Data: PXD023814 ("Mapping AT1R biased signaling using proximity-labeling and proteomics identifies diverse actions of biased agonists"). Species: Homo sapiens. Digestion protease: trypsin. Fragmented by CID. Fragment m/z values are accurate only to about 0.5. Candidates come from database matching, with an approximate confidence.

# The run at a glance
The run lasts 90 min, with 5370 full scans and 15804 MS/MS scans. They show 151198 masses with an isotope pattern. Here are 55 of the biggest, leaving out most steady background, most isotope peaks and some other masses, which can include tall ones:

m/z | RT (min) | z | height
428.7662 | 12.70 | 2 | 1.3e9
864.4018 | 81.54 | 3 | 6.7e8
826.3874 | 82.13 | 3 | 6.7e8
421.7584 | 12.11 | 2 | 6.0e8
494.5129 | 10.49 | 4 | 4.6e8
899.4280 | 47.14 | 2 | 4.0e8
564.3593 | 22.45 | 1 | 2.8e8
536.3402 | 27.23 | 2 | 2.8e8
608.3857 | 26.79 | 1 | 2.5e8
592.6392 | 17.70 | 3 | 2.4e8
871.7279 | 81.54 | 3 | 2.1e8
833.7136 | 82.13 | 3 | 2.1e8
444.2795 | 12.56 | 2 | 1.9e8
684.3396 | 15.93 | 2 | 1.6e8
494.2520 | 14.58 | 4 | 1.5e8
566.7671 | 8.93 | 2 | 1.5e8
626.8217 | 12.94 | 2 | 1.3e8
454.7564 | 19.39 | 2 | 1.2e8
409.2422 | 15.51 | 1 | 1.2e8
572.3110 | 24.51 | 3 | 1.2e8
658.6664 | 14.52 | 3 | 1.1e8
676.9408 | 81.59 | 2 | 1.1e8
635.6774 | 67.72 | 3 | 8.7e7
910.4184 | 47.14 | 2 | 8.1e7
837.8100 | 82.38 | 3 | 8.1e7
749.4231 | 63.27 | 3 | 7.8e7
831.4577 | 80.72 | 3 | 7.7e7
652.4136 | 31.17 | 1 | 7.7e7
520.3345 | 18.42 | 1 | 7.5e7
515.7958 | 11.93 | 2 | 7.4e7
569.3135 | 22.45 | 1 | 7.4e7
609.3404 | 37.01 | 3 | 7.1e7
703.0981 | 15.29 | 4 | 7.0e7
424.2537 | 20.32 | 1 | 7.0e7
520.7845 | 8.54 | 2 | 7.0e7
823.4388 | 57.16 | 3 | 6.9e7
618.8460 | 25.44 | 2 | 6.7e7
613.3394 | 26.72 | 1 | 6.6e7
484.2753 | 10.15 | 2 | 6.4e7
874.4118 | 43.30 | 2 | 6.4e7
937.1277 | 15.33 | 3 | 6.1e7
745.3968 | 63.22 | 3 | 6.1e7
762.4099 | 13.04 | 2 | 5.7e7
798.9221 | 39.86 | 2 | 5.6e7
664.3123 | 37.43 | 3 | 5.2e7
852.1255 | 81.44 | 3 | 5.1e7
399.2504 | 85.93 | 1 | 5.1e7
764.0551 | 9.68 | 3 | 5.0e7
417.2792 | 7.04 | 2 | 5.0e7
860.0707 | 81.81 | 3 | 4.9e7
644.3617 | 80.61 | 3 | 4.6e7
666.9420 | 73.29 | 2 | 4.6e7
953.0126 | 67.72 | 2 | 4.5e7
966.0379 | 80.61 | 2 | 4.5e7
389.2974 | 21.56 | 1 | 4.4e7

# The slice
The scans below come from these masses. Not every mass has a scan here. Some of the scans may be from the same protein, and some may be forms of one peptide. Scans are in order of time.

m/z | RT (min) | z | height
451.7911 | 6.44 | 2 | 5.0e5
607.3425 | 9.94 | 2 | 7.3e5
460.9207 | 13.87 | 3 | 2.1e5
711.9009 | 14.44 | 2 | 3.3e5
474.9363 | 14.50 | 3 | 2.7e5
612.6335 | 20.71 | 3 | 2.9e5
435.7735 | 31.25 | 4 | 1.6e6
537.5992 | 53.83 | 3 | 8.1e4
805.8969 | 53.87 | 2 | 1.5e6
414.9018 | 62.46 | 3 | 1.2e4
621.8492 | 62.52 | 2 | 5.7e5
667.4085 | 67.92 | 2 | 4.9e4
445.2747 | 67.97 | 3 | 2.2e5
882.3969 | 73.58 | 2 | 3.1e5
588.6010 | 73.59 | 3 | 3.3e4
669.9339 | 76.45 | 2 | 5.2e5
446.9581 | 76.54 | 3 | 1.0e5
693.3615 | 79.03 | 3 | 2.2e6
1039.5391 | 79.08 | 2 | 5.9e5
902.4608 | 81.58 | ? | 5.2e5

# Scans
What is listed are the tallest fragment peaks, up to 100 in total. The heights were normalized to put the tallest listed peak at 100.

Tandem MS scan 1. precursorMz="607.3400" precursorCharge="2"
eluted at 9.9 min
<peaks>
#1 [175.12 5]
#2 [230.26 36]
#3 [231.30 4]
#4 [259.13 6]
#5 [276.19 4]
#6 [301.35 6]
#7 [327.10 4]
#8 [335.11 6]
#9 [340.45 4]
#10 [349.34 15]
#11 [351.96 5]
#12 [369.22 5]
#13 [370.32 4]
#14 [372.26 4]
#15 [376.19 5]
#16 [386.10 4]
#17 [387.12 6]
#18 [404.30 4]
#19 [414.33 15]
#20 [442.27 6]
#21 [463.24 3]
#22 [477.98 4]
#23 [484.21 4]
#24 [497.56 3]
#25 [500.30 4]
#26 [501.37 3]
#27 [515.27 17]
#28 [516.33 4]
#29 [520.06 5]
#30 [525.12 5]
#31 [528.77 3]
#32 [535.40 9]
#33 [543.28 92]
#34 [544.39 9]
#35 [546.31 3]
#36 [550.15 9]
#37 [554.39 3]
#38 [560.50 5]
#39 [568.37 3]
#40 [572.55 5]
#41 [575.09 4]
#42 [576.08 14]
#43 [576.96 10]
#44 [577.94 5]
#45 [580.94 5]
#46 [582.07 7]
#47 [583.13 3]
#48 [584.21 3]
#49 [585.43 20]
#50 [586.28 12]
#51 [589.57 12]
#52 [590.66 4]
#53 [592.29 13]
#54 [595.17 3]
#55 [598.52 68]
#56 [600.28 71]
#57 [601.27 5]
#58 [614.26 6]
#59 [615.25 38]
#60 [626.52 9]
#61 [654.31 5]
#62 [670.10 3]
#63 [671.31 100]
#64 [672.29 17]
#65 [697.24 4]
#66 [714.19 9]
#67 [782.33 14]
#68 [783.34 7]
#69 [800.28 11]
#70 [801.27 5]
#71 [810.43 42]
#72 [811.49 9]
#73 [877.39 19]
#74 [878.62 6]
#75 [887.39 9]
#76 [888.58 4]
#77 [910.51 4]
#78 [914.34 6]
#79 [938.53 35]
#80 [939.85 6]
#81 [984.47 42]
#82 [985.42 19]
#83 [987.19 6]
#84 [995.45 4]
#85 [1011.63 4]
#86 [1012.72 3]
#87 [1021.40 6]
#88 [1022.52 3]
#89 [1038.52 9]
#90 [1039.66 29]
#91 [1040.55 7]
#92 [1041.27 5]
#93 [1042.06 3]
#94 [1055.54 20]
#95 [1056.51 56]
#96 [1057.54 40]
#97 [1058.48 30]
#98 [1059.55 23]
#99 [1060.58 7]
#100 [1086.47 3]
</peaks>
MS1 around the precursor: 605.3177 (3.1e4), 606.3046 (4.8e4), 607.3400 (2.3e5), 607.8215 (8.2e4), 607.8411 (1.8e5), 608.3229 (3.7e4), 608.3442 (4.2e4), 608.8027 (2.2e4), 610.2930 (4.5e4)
Peaks accounted for:
| m/z | ion |
|---|---|
| 175.12 | y1+ |
| 276.19 | y2+ |
| 404.30 | y3+ |
| 614.26 | y5+ |
| 671.31 | y6+ |
| 800.28 | y7+ |
| 887.39 | y8+ |
| 414.33 | b2+ |
| 543.28 | b3+ |
| 600.28 | b4+ |
| 810.43 | b6+ |
| 938.53 | b7+ |
| 1039.66 | b8+ |
| 500.30 | y4-NH3+ |
| 654.31 | y6-NH3+ |
| 515.27 | a3+ |
| 910.51 | a7+ |
| 598.52 | parent-H2O++ |
| 544.39 | b3+ iso1 |
| 601.27 | b4+ iso1 |
| 672.29 | y6+ iso1 |
| 801.27 | y7+ iso1 |
| 811.49 | b6+ iso1 |
| 888.58 | y8+ iso1 |
| 1040.55 | b8+ iso1 |
Candidate sequences: {"(+229.16)-PSEGPLQTR": 0.99}
Protein: Clathrin heavy chain 1 (CLTC, Q00610)

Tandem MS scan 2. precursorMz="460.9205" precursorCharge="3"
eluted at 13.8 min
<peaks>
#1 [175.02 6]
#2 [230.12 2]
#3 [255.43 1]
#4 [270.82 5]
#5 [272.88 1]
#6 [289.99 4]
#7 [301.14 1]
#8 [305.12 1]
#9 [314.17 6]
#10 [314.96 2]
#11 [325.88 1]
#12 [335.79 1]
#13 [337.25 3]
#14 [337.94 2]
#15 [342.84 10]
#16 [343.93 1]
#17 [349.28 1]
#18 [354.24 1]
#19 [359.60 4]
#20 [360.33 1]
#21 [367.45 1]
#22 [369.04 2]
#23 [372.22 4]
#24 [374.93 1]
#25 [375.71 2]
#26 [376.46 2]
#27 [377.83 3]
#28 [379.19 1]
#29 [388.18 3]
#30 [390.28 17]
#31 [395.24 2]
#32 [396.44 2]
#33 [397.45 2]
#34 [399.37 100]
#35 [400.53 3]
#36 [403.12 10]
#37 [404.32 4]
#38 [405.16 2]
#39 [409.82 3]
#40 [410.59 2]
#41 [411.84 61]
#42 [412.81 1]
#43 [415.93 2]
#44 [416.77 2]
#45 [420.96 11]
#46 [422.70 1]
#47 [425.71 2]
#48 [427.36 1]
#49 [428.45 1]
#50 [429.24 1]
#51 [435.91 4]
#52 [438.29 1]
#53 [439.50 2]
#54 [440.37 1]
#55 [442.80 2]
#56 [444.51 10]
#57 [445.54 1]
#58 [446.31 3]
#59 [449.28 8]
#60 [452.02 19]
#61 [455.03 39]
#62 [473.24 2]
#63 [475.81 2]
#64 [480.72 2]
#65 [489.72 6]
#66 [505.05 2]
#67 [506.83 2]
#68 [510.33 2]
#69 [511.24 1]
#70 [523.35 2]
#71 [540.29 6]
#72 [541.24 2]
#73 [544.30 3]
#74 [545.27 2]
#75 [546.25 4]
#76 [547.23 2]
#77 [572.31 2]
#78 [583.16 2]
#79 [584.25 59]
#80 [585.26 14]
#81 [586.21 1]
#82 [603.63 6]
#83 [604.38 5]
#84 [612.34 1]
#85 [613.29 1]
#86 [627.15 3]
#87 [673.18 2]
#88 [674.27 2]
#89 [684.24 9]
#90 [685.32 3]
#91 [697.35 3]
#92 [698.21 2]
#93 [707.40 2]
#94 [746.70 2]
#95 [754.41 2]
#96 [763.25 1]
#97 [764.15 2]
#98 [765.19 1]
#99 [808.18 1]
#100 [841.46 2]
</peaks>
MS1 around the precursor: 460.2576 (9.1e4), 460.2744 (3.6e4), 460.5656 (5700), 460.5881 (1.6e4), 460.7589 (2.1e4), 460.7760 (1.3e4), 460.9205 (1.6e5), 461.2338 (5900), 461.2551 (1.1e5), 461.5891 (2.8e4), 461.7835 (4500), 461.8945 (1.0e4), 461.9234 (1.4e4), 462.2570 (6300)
Peaks accounted for:
| m/z | ion |
|---|---|
| 175.02 | y1+ |
| 289.99 | y2+ |
| 403.12 | y3+ |
| 540.29 | y4+ |
| 627.15 | y5+ |
| 314.17 | y5++ |
| 684.24 | y6+ |
| 342.84 | y6++ |
| 399.37 | y7++ |
| 372.22 | b2+ |
| 584.25 | b4+ |
| 697.35 | b5+ |
| 377.83 | b6++ |
| 841.46 | b7+ |
| 420.96 | b7++ |
| 489.72 | b8++ |
| 546.25 | b9++ |
| 390.28 | y7-H2O++ |
| 455.03 | parent-H2O+++ |
| 404.32 | y3+ iso1 |
| 541.24 | y4+ iso1 |
| 585.26 | b4+ iso1 |
| 685.32 | y6+ iso1 |
Candidate sequences: {"(+229.16)-AAPDLGSHLDR": 0.99}
Protein: Protein Shroom3 (SHROOM3, Q8TF72)

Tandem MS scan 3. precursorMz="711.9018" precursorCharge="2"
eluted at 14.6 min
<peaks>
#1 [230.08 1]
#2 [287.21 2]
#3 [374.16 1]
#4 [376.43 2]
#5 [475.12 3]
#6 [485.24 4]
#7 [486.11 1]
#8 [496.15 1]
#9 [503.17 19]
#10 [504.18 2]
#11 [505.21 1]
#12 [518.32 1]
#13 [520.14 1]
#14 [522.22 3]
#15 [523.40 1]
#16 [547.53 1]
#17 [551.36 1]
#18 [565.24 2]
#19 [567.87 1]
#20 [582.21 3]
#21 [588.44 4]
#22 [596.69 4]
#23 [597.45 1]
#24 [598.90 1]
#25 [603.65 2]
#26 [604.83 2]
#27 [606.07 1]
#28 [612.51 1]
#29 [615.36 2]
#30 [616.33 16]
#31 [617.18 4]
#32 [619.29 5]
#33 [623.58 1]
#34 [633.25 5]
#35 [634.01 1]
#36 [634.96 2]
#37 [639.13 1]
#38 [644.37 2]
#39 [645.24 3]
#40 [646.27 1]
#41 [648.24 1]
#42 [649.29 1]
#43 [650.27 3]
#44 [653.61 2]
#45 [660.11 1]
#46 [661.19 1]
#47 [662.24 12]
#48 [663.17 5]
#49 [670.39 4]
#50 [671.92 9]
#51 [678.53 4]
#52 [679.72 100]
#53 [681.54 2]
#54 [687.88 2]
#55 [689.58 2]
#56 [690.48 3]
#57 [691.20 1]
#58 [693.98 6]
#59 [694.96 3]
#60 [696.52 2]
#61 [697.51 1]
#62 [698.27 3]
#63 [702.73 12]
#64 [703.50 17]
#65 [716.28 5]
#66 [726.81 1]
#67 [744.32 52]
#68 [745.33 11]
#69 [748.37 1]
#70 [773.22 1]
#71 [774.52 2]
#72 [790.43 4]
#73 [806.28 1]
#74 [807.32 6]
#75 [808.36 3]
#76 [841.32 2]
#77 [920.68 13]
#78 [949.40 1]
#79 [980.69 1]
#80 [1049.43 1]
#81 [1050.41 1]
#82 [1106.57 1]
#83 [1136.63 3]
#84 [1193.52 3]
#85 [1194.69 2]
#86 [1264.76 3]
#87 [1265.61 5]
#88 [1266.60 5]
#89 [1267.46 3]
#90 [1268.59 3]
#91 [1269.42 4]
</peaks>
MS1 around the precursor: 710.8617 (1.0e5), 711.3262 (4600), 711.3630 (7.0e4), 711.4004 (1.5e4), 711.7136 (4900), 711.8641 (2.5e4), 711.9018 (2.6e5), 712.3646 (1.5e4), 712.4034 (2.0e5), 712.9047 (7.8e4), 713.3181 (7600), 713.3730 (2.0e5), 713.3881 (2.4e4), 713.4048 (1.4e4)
Peaks accounted for:
| m/z | ion |
|---|---|
| 582.21 | y5+ |
| 679.72 | y6+ |
| 807.32 | y7+ |
| 1136.63 | y10+ |
| 287.21 | b1+ |
| 503.17 | b3+ |
| 616.33 | b4+ |
| 744.32 | b5+ |
| 662.24 | y6-NH3+ |
| 790.43 | y7-NH3+ |
| 475.12 | a3+ |
| 588.44 | a4+ |
| 716.28 | a5+ |
| 920.68 | y8+ or b7-H2O+ |
| 702.73 | parent-H2O++ |
| 504.18 | b3+ iso1 |
| 617.18 | b4+ iso1 |
| 663.17 | y6-NH3+ iso1 |
| 745.33 | b5+ iso1 |
| 808.36 | y7+ iso1 |
Candidate sequences: {"(+229.16)-GSEIQPPPVNR": 0.99}
Protein: GRB2-associated-binding protein 2 (GAB2, Q9UQC2)

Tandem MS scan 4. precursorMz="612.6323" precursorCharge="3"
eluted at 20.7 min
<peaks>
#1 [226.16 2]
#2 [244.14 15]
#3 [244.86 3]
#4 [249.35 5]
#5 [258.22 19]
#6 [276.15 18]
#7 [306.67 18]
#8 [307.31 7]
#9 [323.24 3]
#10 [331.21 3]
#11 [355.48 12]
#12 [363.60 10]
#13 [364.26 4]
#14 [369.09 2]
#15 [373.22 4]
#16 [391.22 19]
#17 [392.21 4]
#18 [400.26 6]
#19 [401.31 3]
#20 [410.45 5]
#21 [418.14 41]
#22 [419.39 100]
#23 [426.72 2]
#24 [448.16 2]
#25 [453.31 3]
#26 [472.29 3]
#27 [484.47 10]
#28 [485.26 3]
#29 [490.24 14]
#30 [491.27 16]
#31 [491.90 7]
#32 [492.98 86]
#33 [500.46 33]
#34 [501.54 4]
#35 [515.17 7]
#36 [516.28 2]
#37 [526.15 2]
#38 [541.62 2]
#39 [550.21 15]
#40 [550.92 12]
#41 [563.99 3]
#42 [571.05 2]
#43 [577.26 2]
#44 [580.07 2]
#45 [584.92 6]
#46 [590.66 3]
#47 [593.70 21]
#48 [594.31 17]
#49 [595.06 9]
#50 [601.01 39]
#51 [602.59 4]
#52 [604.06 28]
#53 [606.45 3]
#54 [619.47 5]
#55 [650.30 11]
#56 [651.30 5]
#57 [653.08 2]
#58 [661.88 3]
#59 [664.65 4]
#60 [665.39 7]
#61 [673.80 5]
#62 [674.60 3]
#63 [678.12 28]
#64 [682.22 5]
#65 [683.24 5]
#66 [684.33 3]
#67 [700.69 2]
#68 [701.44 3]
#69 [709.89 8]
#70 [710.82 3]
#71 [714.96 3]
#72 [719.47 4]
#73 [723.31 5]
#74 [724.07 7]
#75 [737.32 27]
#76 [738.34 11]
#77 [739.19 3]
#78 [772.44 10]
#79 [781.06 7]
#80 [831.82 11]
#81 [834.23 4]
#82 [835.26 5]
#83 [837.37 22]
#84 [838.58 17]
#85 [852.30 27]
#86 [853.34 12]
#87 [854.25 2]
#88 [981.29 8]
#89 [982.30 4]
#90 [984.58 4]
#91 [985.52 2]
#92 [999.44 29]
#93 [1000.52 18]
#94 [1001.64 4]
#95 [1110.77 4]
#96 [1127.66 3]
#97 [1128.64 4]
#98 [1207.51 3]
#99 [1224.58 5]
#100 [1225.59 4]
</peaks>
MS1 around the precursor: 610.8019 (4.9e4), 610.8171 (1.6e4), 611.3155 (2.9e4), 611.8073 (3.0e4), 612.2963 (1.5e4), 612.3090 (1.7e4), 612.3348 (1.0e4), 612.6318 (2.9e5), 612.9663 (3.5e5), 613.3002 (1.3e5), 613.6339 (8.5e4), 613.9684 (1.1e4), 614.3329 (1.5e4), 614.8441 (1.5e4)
Peaks accounted for:
| m/z | ion |
|---|---|
| 276.15 | y2+ |
| 391.22 | y3+ |
| 490.24 | y4+ |
| 650.30 | y5+ |
| 737.32 | y6+ |
| 852.30 | y7+ |
| 426.72 | y7++ |
| 999.44 | y8+ |
| 500.46 | y8++ |
| 1224.58 | y10+ |
| 709.89 | y12++ |
| 331.21 | b1+ |
| 418.14 | b2+ |
| 306.67 | b4++ |
| 837.37 | b6+ |
| 419.39 | b6++ |
| 984.58 | b7+ |
| 492.98 | b7++ |
| 550.21 | b8++ |
| 593.70 | b9++ |
| 673.80 | b10++ |
| 723.31 | b11++ |
| 831.82 | b13++ |
| 491.27 | y8-H2O++ |
| 400.26 | b2-H2O+ |
| 258.22 | y2-H2O+ or b3++ |
| 392.21 | y3+ iso1 |
| 651.30 | y5+ iso1 |
| 738.34 | y6+ iso1 |
| 853.34 | y7+ iso1 |
| 985.52 | b7+ iso1 |
| 1000.52 | y8+ iso1 |
| 1225.59 | y10+ iso1 |
Candidate sequences: {"(+229.16)-TSPPPQFDSC(+57.02)VDTR": 0.99}
Protein: Zinc finger CCCH-type antiviral protein 1 (ZC3HAV1, Q7Z2W4)

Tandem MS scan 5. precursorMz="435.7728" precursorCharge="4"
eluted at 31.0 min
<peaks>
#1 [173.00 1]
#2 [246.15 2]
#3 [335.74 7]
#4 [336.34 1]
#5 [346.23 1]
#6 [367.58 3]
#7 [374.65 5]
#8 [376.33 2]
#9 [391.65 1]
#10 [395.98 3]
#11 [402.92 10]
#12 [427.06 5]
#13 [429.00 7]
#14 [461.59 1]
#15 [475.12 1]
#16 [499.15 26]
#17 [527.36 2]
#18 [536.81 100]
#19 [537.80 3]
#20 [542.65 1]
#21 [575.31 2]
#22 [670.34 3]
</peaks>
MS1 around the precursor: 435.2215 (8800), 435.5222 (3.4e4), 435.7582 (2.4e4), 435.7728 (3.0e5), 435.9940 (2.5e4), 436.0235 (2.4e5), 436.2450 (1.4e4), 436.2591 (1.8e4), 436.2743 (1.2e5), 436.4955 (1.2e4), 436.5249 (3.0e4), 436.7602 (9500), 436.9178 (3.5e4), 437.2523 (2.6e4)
Peaks accounted for: no ion series assigned
Candidate sequences: no peptide assigned

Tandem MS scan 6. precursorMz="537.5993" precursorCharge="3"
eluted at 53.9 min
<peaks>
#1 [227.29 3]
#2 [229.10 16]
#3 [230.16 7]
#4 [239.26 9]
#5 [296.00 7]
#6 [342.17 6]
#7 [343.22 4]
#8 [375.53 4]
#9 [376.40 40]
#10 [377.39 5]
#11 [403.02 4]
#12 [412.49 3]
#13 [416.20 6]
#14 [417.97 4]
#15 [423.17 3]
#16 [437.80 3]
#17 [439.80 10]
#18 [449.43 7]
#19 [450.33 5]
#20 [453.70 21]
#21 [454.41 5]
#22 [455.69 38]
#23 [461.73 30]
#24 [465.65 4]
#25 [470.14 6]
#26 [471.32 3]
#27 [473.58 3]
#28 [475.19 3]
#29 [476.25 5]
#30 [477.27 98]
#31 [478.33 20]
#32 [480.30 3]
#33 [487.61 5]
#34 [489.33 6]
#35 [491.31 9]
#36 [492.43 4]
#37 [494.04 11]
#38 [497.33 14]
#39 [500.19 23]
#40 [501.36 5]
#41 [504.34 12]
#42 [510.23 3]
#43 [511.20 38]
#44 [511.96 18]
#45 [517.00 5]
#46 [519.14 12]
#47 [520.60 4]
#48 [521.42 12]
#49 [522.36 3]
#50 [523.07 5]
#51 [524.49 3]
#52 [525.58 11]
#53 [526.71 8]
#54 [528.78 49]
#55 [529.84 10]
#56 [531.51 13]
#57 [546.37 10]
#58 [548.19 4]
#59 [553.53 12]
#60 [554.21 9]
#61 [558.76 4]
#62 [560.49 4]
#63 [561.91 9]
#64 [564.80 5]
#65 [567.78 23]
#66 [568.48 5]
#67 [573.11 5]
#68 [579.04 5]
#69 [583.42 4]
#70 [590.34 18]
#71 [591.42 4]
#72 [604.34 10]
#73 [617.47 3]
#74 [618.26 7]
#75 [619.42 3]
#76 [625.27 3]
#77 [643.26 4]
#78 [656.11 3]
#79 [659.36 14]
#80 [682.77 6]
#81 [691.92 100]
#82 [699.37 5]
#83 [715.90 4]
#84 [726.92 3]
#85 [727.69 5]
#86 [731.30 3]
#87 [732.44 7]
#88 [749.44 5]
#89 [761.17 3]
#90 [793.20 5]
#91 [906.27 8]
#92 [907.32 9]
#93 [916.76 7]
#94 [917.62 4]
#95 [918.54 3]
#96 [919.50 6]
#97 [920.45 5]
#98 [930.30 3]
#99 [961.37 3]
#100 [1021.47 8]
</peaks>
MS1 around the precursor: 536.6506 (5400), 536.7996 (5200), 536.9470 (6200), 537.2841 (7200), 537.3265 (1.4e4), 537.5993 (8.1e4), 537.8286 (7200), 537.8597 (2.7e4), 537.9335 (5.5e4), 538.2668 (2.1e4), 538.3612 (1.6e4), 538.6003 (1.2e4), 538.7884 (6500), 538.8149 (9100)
Peaks accounted for:
| m/z | ion |
|---|---|
| 376.40 | y1+ |
| 477.27 | y2+ |
| 239.26 | y2++ |
| 590.34 | y3+ |
| 691.92 | y9++ |
| 229.10 | b2+ |
| 554.21 | b5+ |
| 1021.47 | b8+ |
| 511.20 | b8++ |
| 567.78 | b9++ |
| 377.39 | y1+ iso1 |
| 478.33 | y2+ iso1 |
| 591.42 | y3+ iso1 |
Candidate sequences: {"(+42.01)-ADPEVC(+57.02)C(+57.02)FITK(+229.16)": 0.99}
Protein: Zinc finger CCCH-type antiviral protein 1 (ZC3HAV1, Q7Z2W4)

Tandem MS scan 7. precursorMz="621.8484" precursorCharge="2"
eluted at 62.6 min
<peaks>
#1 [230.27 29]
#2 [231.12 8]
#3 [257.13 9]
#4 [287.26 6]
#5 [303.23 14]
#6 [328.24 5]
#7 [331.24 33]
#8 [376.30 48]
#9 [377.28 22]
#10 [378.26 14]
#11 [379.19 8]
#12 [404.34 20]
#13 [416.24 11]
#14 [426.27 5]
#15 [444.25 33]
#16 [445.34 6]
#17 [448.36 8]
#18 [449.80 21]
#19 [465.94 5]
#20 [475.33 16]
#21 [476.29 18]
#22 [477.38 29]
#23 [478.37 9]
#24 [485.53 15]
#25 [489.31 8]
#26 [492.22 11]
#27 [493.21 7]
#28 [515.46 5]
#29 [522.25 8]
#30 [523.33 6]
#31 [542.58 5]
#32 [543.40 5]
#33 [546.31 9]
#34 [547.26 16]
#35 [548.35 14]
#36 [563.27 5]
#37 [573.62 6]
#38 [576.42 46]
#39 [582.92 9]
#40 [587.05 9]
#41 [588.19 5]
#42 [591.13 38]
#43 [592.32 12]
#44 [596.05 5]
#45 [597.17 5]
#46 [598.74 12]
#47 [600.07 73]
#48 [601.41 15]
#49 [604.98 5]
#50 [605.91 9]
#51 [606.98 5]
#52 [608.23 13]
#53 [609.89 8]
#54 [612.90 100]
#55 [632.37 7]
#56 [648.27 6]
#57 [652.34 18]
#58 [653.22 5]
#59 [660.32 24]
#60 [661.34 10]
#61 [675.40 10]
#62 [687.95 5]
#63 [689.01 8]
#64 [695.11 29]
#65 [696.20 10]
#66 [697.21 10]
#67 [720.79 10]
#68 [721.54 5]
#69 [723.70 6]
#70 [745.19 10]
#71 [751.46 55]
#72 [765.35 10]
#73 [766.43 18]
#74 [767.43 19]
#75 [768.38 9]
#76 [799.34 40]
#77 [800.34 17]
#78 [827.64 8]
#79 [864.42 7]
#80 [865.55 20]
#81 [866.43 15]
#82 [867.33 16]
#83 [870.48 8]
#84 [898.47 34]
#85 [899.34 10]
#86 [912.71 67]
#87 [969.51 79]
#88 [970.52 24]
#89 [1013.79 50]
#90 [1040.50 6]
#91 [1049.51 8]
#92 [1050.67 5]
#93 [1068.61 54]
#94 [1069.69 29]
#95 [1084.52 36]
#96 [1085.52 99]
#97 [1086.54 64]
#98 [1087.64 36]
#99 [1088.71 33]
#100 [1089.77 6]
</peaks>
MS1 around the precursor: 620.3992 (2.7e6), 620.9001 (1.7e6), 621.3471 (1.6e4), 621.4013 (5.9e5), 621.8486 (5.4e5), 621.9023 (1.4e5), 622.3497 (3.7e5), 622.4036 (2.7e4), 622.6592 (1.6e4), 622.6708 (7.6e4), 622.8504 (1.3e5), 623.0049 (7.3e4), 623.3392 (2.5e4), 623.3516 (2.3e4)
Peaks accounted for:
| m/z | ion |
|---|---|
| 492.22 | y4+ |
| 652.34 | y5+ |
| 799.34 | y6+ |
| 912.71 | y7+ |
| 331.24 | b1+ |
| 444.25 | b2+ |
| 591.13 | b3+ |
| 751.46 | b4+ |
| 898.47 | b5+ |
| 969.51 | b6+ |
| 1068.61 | b7+ |
| 257.13 | y2-NH3+ |
| 328.24 | y3-NH3+ |
| 426.27 | b2-H2O+ |
| 303.23 | a1+ |
| 416.24 | a2+ |
| 563.27 | a3+ |
| 870.48 | a5+ |
| 612.90 | parent-H2O++ |
| 445.34 | b2+ iso1 |
| 592.32 | b3+ iso1 |
| 653.22 | y5+ iso1 |
| 800.34 | y6+ iso1 |
| 899.34 | b5+ iso1 |
| 970.52 | b6+ iso1 |
| 1069.69 | b7+ iso1 |
Candidate sequences: {"(+229.16)-TLFC(+57.02)FAVR": 0.99}
Protein: Clathrin heavy chain 1 (CLTC, Q00610) (or a close relative)

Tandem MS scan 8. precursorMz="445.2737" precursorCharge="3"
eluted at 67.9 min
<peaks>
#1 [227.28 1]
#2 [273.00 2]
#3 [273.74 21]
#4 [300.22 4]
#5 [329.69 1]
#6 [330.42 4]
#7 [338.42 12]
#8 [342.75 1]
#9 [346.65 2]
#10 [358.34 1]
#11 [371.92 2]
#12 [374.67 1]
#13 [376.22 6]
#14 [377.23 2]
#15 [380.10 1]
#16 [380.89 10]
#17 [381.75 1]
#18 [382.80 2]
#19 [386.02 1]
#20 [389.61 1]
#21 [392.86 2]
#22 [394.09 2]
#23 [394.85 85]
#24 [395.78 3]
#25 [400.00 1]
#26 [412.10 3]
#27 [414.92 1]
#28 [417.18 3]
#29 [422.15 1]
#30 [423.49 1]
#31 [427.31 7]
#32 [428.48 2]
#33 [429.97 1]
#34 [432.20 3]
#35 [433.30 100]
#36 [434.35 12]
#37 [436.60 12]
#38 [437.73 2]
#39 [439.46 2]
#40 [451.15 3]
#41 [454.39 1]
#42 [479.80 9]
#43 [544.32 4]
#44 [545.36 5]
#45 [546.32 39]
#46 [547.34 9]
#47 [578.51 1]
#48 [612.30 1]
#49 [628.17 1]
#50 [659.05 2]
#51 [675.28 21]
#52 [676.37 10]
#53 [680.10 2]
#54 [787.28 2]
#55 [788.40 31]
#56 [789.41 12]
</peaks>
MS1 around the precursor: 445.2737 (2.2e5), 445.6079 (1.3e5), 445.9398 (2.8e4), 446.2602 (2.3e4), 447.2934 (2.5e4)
Peaks accounted for:
| m/z | ion |
|---|---|
| 376.22 | y1+ |
| 433.30 | y2+ |
| 546.32 | y3+ |
| 273.74 | y3++ |
| 330.42 | y4++ |
| 544.32 | b2+ |
| 675.28 | b3+ |
| 338.42 | b3++ |
| 788.40 | b4+ |
| 394.85 | b4++ |
| 479.80 | b6++ |
| 434.35 | y2+ iso1 |
| 547.34 | y3+ iso1 |
| 676.37 | b3+ iso1 |
| 789.41 | b4+ iso1 |
Candidate sequences: {"(+229.16)-WQMLIGK(+229.16)": 0.99}
Protein: Zinc finger CCCH-type antiviral protein 1 (ZC3HAV1, Q7Z2W4)

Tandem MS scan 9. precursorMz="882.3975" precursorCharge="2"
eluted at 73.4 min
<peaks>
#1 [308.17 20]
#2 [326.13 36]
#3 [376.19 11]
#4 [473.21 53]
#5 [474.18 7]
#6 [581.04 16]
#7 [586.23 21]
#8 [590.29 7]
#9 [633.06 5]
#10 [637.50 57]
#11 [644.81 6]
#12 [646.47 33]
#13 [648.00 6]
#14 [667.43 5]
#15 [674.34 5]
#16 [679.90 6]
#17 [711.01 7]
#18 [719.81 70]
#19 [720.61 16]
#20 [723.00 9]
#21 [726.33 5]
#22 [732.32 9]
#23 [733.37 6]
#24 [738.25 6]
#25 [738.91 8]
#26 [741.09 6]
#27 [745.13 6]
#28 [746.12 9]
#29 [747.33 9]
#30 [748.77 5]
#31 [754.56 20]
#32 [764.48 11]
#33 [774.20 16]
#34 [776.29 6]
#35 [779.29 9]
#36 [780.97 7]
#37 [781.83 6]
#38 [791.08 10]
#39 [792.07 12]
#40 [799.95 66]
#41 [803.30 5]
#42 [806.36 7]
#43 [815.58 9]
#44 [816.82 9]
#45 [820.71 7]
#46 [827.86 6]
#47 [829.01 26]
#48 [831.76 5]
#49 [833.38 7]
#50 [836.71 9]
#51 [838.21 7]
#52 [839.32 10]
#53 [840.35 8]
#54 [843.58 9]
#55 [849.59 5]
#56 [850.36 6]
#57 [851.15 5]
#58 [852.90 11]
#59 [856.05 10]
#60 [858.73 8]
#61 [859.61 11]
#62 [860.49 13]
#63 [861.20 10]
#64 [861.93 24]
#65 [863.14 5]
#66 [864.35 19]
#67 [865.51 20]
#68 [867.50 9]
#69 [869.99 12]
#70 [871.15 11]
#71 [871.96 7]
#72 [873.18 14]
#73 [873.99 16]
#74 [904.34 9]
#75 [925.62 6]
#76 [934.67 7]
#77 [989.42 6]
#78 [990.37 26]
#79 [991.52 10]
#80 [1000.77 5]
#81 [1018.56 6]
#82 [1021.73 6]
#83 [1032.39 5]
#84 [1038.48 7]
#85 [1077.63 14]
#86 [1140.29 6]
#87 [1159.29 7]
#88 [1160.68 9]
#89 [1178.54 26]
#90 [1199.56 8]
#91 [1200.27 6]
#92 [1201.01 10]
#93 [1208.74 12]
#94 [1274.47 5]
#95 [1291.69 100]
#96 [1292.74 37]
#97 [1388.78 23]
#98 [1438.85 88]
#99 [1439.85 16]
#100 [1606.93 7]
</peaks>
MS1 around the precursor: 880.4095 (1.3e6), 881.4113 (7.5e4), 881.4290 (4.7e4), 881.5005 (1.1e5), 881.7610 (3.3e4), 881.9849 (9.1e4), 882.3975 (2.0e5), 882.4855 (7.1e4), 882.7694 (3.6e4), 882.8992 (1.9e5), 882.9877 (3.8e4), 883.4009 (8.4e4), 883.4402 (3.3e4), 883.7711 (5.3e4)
Peaks accounted for:
| m/z | ion |
|---|---|
| 326.13 | y2+ |
| 473.21 | y3+ |
| 586.23 | y4+ |
| 774.20 | y6+ |
| 1032.39 | y8+ |
| 732.32 | b5+ |
| 990.37 | b7+ |
| 1077.63 | b8+ |
| 1178.54 | b9+ |
| 1291.69 | b10+ |
| 1438.85 | b11+ |
| 308.17 | y2-H2O+ |
| 1199.56 | y10-H2O+ |
| 833.38 | a6+ |
| 474.18 | y3+ iso1 |
| 991.52 | b7+ iso1 |
| 1292.74 | b10+ iso1 |
| 1439.85 | b11+ iso1 |
Candidate sequences: {"(+229.16)-MEGNAEESTLFC(+57.02)F": 0.99}
Protein: Clathrin heavy chain 1 (CLTC, Q00610)

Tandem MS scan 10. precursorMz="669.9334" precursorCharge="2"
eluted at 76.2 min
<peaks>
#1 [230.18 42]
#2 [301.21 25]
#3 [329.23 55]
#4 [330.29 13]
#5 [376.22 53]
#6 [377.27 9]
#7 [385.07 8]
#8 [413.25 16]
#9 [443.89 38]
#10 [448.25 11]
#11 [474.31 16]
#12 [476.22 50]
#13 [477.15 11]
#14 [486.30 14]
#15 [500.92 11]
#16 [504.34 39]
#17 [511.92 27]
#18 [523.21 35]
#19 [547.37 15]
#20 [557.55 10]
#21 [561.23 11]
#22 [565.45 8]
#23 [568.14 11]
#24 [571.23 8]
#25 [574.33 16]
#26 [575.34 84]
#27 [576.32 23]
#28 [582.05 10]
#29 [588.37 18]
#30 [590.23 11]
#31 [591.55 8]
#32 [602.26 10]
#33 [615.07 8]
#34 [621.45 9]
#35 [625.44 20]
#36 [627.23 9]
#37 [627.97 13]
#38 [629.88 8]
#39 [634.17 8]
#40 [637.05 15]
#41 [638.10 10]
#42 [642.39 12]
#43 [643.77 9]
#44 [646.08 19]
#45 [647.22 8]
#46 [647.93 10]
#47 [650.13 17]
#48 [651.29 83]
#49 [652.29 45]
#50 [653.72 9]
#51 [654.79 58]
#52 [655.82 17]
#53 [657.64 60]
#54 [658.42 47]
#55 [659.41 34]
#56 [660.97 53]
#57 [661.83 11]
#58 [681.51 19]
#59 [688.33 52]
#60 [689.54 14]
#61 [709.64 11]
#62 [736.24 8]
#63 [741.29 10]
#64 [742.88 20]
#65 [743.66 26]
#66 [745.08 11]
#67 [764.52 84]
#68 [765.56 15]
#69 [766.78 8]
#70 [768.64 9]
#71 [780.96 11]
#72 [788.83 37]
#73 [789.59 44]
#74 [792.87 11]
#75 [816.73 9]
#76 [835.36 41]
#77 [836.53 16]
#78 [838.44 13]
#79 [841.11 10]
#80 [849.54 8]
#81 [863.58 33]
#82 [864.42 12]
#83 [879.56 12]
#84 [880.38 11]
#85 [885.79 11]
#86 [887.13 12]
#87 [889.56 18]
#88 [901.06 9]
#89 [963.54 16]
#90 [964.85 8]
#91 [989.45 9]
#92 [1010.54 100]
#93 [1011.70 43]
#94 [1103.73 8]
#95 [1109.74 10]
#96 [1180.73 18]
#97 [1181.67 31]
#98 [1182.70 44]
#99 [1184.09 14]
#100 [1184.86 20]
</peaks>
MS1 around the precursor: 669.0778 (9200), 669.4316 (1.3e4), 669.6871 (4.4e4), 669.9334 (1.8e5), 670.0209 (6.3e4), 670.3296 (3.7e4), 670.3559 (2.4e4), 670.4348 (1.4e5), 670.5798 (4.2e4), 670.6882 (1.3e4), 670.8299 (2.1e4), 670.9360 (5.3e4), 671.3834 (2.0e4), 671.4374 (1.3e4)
Peaks accounted for:
| m/z | ion |
|---|---|
| 376.22 | y1+ |
| 504.34 | y2+ |
| 651.29 | y3+ |
| 764.52 | y4+ |
| 863.58 | y5+ |
| 1010.54 | y6+ |
| 329.23 | b1+ |
| 476.22 | b2+ |
| 575.34 | b3+ |
| 688.33 | b4+ |
| 835.36 | b5+ |
| 963.54 | b6+ |
| 486.30 | y2-H2O+ |
| 301.21 | a1+ |
| 448.25 | a2+ |
| 547.37 | a3+ |
| 660.97 | parent-H2O++ |
| 377.27 | y1+ iso1 |
| 477.15 | b2+ iso1 |
| 576.32 | b3+ iso1 |
| 652.29 | y3+ iso1 |
| 765.56 | y4+ iso1 |
| 836.53 | b5+ iso1 |
| 864.42 | y5+ iso1 |
| 1011.70 | y6+ iso1 |
Candidate sequences: {"(+229.16)-VFVIFQK(+229.16)": 0.99}
Protein: Zinc finger CCCH-type antiviral protein 1 (ZC3HAV1, Q7Z2W4)

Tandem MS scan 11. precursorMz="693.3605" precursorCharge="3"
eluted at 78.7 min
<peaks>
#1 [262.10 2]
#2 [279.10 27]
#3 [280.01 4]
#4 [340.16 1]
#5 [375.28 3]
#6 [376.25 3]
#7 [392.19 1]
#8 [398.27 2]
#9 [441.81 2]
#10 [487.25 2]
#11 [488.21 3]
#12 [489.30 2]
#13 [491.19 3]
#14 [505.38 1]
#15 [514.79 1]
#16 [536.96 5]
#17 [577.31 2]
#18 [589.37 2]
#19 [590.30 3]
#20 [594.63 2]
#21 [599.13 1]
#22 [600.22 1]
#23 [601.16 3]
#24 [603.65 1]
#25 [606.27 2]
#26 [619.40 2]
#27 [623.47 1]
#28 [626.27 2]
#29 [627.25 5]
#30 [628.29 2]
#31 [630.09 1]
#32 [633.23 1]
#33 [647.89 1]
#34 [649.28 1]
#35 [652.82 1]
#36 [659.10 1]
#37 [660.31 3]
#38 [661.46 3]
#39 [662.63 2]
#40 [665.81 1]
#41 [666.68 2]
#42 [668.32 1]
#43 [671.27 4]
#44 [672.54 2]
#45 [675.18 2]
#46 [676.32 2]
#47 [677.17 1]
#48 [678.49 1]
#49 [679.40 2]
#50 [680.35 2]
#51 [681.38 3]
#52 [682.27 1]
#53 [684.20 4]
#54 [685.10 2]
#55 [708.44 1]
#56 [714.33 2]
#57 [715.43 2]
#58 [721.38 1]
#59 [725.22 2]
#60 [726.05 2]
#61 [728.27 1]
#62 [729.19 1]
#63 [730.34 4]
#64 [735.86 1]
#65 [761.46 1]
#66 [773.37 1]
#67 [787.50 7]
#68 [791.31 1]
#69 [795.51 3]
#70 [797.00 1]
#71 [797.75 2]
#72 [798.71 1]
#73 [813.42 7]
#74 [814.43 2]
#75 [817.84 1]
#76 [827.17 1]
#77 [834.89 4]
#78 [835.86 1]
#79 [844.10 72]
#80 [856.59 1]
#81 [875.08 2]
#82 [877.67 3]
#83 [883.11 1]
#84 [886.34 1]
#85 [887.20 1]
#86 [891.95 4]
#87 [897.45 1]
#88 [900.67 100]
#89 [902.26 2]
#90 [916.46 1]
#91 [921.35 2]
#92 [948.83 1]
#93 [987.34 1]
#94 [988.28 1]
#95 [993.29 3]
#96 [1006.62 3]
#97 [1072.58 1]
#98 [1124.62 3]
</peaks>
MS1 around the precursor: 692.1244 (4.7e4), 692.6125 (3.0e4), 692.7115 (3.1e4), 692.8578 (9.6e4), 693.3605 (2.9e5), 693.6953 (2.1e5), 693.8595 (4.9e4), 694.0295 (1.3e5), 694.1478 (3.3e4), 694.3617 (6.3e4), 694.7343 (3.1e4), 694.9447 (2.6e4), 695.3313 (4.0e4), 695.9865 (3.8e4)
Peaks accounted for:
| m/z | ion |
|---|---|
| 279.10 | y2+ |
| 619.40 | y5+ |
| 1006.62 | y8+ |
| 627.25 | b4+ |
| 813.42 | b6+ |
| 536.96 | b8++ |
| 787.50 | b12++ |
| 844.10 | b13++ |
| 900.67 | b14++ |
| 795.51 | b6-H2O+ |
| 628.29 | b4+ iso1 |
| 814.43 | b6+ iso1 |
Candidate sequences: {"(+229.16)-GQVLSVC(+57.02)VEEENIIPY": 0.90}
Protein: Clathrin heavy chain 1 (CLTC, Q00610)

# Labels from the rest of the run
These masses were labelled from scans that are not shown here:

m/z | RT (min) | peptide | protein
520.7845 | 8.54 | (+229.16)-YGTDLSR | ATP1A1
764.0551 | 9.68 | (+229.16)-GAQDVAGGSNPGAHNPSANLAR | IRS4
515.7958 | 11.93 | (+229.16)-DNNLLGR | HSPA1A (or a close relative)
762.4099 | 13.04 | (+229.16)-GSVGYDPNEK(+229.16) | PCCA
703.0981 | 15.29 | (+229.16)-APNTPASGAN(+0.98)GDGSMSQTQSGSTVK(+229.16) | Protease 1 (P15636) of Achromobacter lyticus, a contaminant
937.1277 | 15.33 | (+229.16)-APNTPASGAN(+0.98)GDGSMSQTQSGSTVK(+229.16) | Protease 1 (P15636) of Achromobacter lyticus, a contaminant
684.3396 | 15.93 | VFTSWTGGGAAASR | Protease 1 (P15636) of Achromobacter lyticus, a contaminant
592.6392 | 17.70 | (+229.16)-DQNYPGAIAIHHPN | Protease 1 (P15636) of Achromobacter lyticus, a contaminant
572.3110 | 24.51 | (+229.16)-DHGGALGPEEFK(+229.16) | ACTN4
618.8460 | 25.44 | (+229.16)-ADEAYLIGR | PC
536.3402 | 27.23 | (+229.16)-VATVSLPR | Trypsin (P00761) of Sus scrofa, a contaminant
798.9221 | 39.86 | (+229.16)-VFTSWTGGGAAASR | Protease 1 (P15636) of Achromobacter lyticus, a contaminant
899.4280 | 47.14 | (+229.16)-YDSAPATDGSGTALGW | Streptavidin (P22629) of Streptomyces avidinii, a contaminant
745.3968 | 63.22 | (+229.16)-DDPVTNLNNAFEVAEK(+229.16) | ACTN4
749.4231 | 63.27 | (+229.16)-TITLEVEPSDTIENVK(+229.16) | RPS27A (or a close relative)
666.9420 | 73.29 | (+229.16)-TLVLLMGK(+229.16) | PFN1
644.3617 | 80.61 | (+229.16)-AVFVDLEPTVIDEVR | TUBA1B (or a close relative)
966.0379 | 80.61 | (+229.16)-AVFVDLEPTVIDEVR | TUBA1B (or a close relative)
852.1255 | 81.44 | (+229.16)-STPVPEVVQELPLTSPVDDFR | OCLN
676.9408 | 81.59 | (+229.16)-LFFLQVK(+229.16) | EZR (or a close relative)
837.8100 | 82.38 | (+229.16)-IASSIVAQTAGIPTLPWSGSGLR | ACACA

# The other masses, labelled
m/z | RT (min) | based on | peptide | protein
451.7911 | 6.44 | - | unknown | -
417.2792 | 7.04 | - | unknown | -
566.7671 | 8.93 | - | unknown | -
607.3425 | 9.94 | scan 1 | (+229.16)-PSEGPLQTR | CLTC
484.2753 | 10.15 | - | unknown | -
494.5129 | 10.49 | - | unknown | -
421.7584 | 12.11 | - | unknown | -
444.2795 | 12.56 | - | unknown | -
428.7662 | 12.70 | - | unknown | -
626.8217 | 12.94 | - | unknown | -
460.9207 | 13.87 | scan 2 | (+229.16)-AAPDLGSHLDR | SHROOM3
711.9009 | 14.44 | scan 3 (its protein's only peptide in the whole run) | (+229.16)-GSEIQPPPVNR | GAB2 (rests on one peptide)
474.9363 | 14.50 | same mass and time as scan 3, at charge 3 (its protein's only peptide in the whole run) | (+229.16)-GSEIQPPPVNR | GAB2 (rests on one peptide)
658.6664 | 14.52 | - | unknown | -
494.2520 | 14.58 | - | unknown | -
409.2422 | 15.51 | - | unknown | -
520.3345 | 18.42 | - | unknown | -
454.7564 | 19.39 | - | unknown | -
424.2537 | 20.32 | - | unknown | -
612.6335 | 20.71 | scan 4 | (+229.16)-TSPPPQFDSC(+57.02)VDTR | ZC3HAV1
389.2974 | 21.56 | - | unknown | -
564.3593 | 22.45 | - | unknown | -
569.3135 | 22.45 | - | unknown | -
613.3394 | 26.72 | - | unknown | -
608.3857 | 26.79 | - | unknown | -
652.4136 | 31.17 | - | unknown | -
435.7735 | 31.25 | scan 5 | unknown | -
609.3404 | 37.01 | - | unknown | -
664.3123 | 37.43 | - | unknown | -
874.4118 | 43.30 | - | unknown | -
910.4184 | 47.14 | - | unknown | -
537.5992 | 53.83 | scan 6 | (+42.01)-ADPEVC(+57.02)C(+57.02)FITK(+229.16) | ZC3HAV1
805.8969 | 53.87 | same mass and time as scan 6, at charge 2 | (+42.01)-ADPEVC(+57.02)C(+57.02)FITK(+229.16) | ZC3HAV1
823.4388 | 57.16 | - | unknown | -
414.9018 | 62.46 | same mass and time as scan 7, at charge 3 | (+229.16)-TLFC(+57.02)FAVR | CLTC (or a close relative)
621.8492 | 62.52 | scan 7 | (+229.16)-TLFC(+57.02)FAVR | CLTC (or a close relative)
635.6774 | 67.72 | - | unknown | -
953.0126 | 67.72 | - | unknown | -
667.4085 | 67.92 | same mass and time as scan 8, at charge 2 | (+229.16)-WQMLIGK(+229.16) | ZC3HAV1
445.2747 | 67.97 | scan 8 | (+229.16)-WQMLIGK(+229.16) | ZC3HAV1
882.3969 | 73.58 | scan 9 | (+229.16)-MEGNAEESTLFC(+57.02)F | CLTC
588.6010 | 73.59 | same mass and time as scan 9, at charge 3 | (+229.16)-MEGNAEESTLFC(+57.02)F | CLTC
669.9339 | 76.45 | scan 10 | (+229.16)-VFVIFQK(+229.16) | ZC3HAV1
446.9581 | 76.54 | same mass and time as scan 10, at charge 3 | (+229.16)-VFVIFQK(+229.16) | ZC3HAV1
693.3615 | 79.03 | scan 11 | (+229.16)-GQVLSVC(+57.02)VEEENIIPY | CLTC
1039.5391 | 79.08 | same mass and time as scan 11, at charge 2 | (+229.16)-GQVLSVC(+57.02)VEEENIIPY | CLTC
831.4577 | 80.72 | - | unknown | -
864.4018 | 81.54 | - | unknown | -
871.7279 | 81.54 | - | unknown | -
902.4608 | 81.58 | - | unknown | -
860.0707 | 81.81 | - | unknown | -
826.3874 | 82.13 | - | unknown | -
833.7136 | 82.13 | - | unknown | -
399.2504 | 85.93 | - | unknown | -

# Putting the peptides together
- Scans 1, 7, 9 and 11: 4 peptides of Clathrin heavy chain 1 (CLTC, Q00610). These scans cover residues 206-221, 322-337 and 575-583 of its 1675 residues. 1 of the peptides could also come from a close relative.
- Scans 4, 6, 8 and 10: 4 peptides of Zinc finger CCCH-type antiviral protein 1 (ZC3HAV1, Q7Z2W4). These scans cover residues 2-12, 538-544, 858-871 and 876-882 of its 902 residues.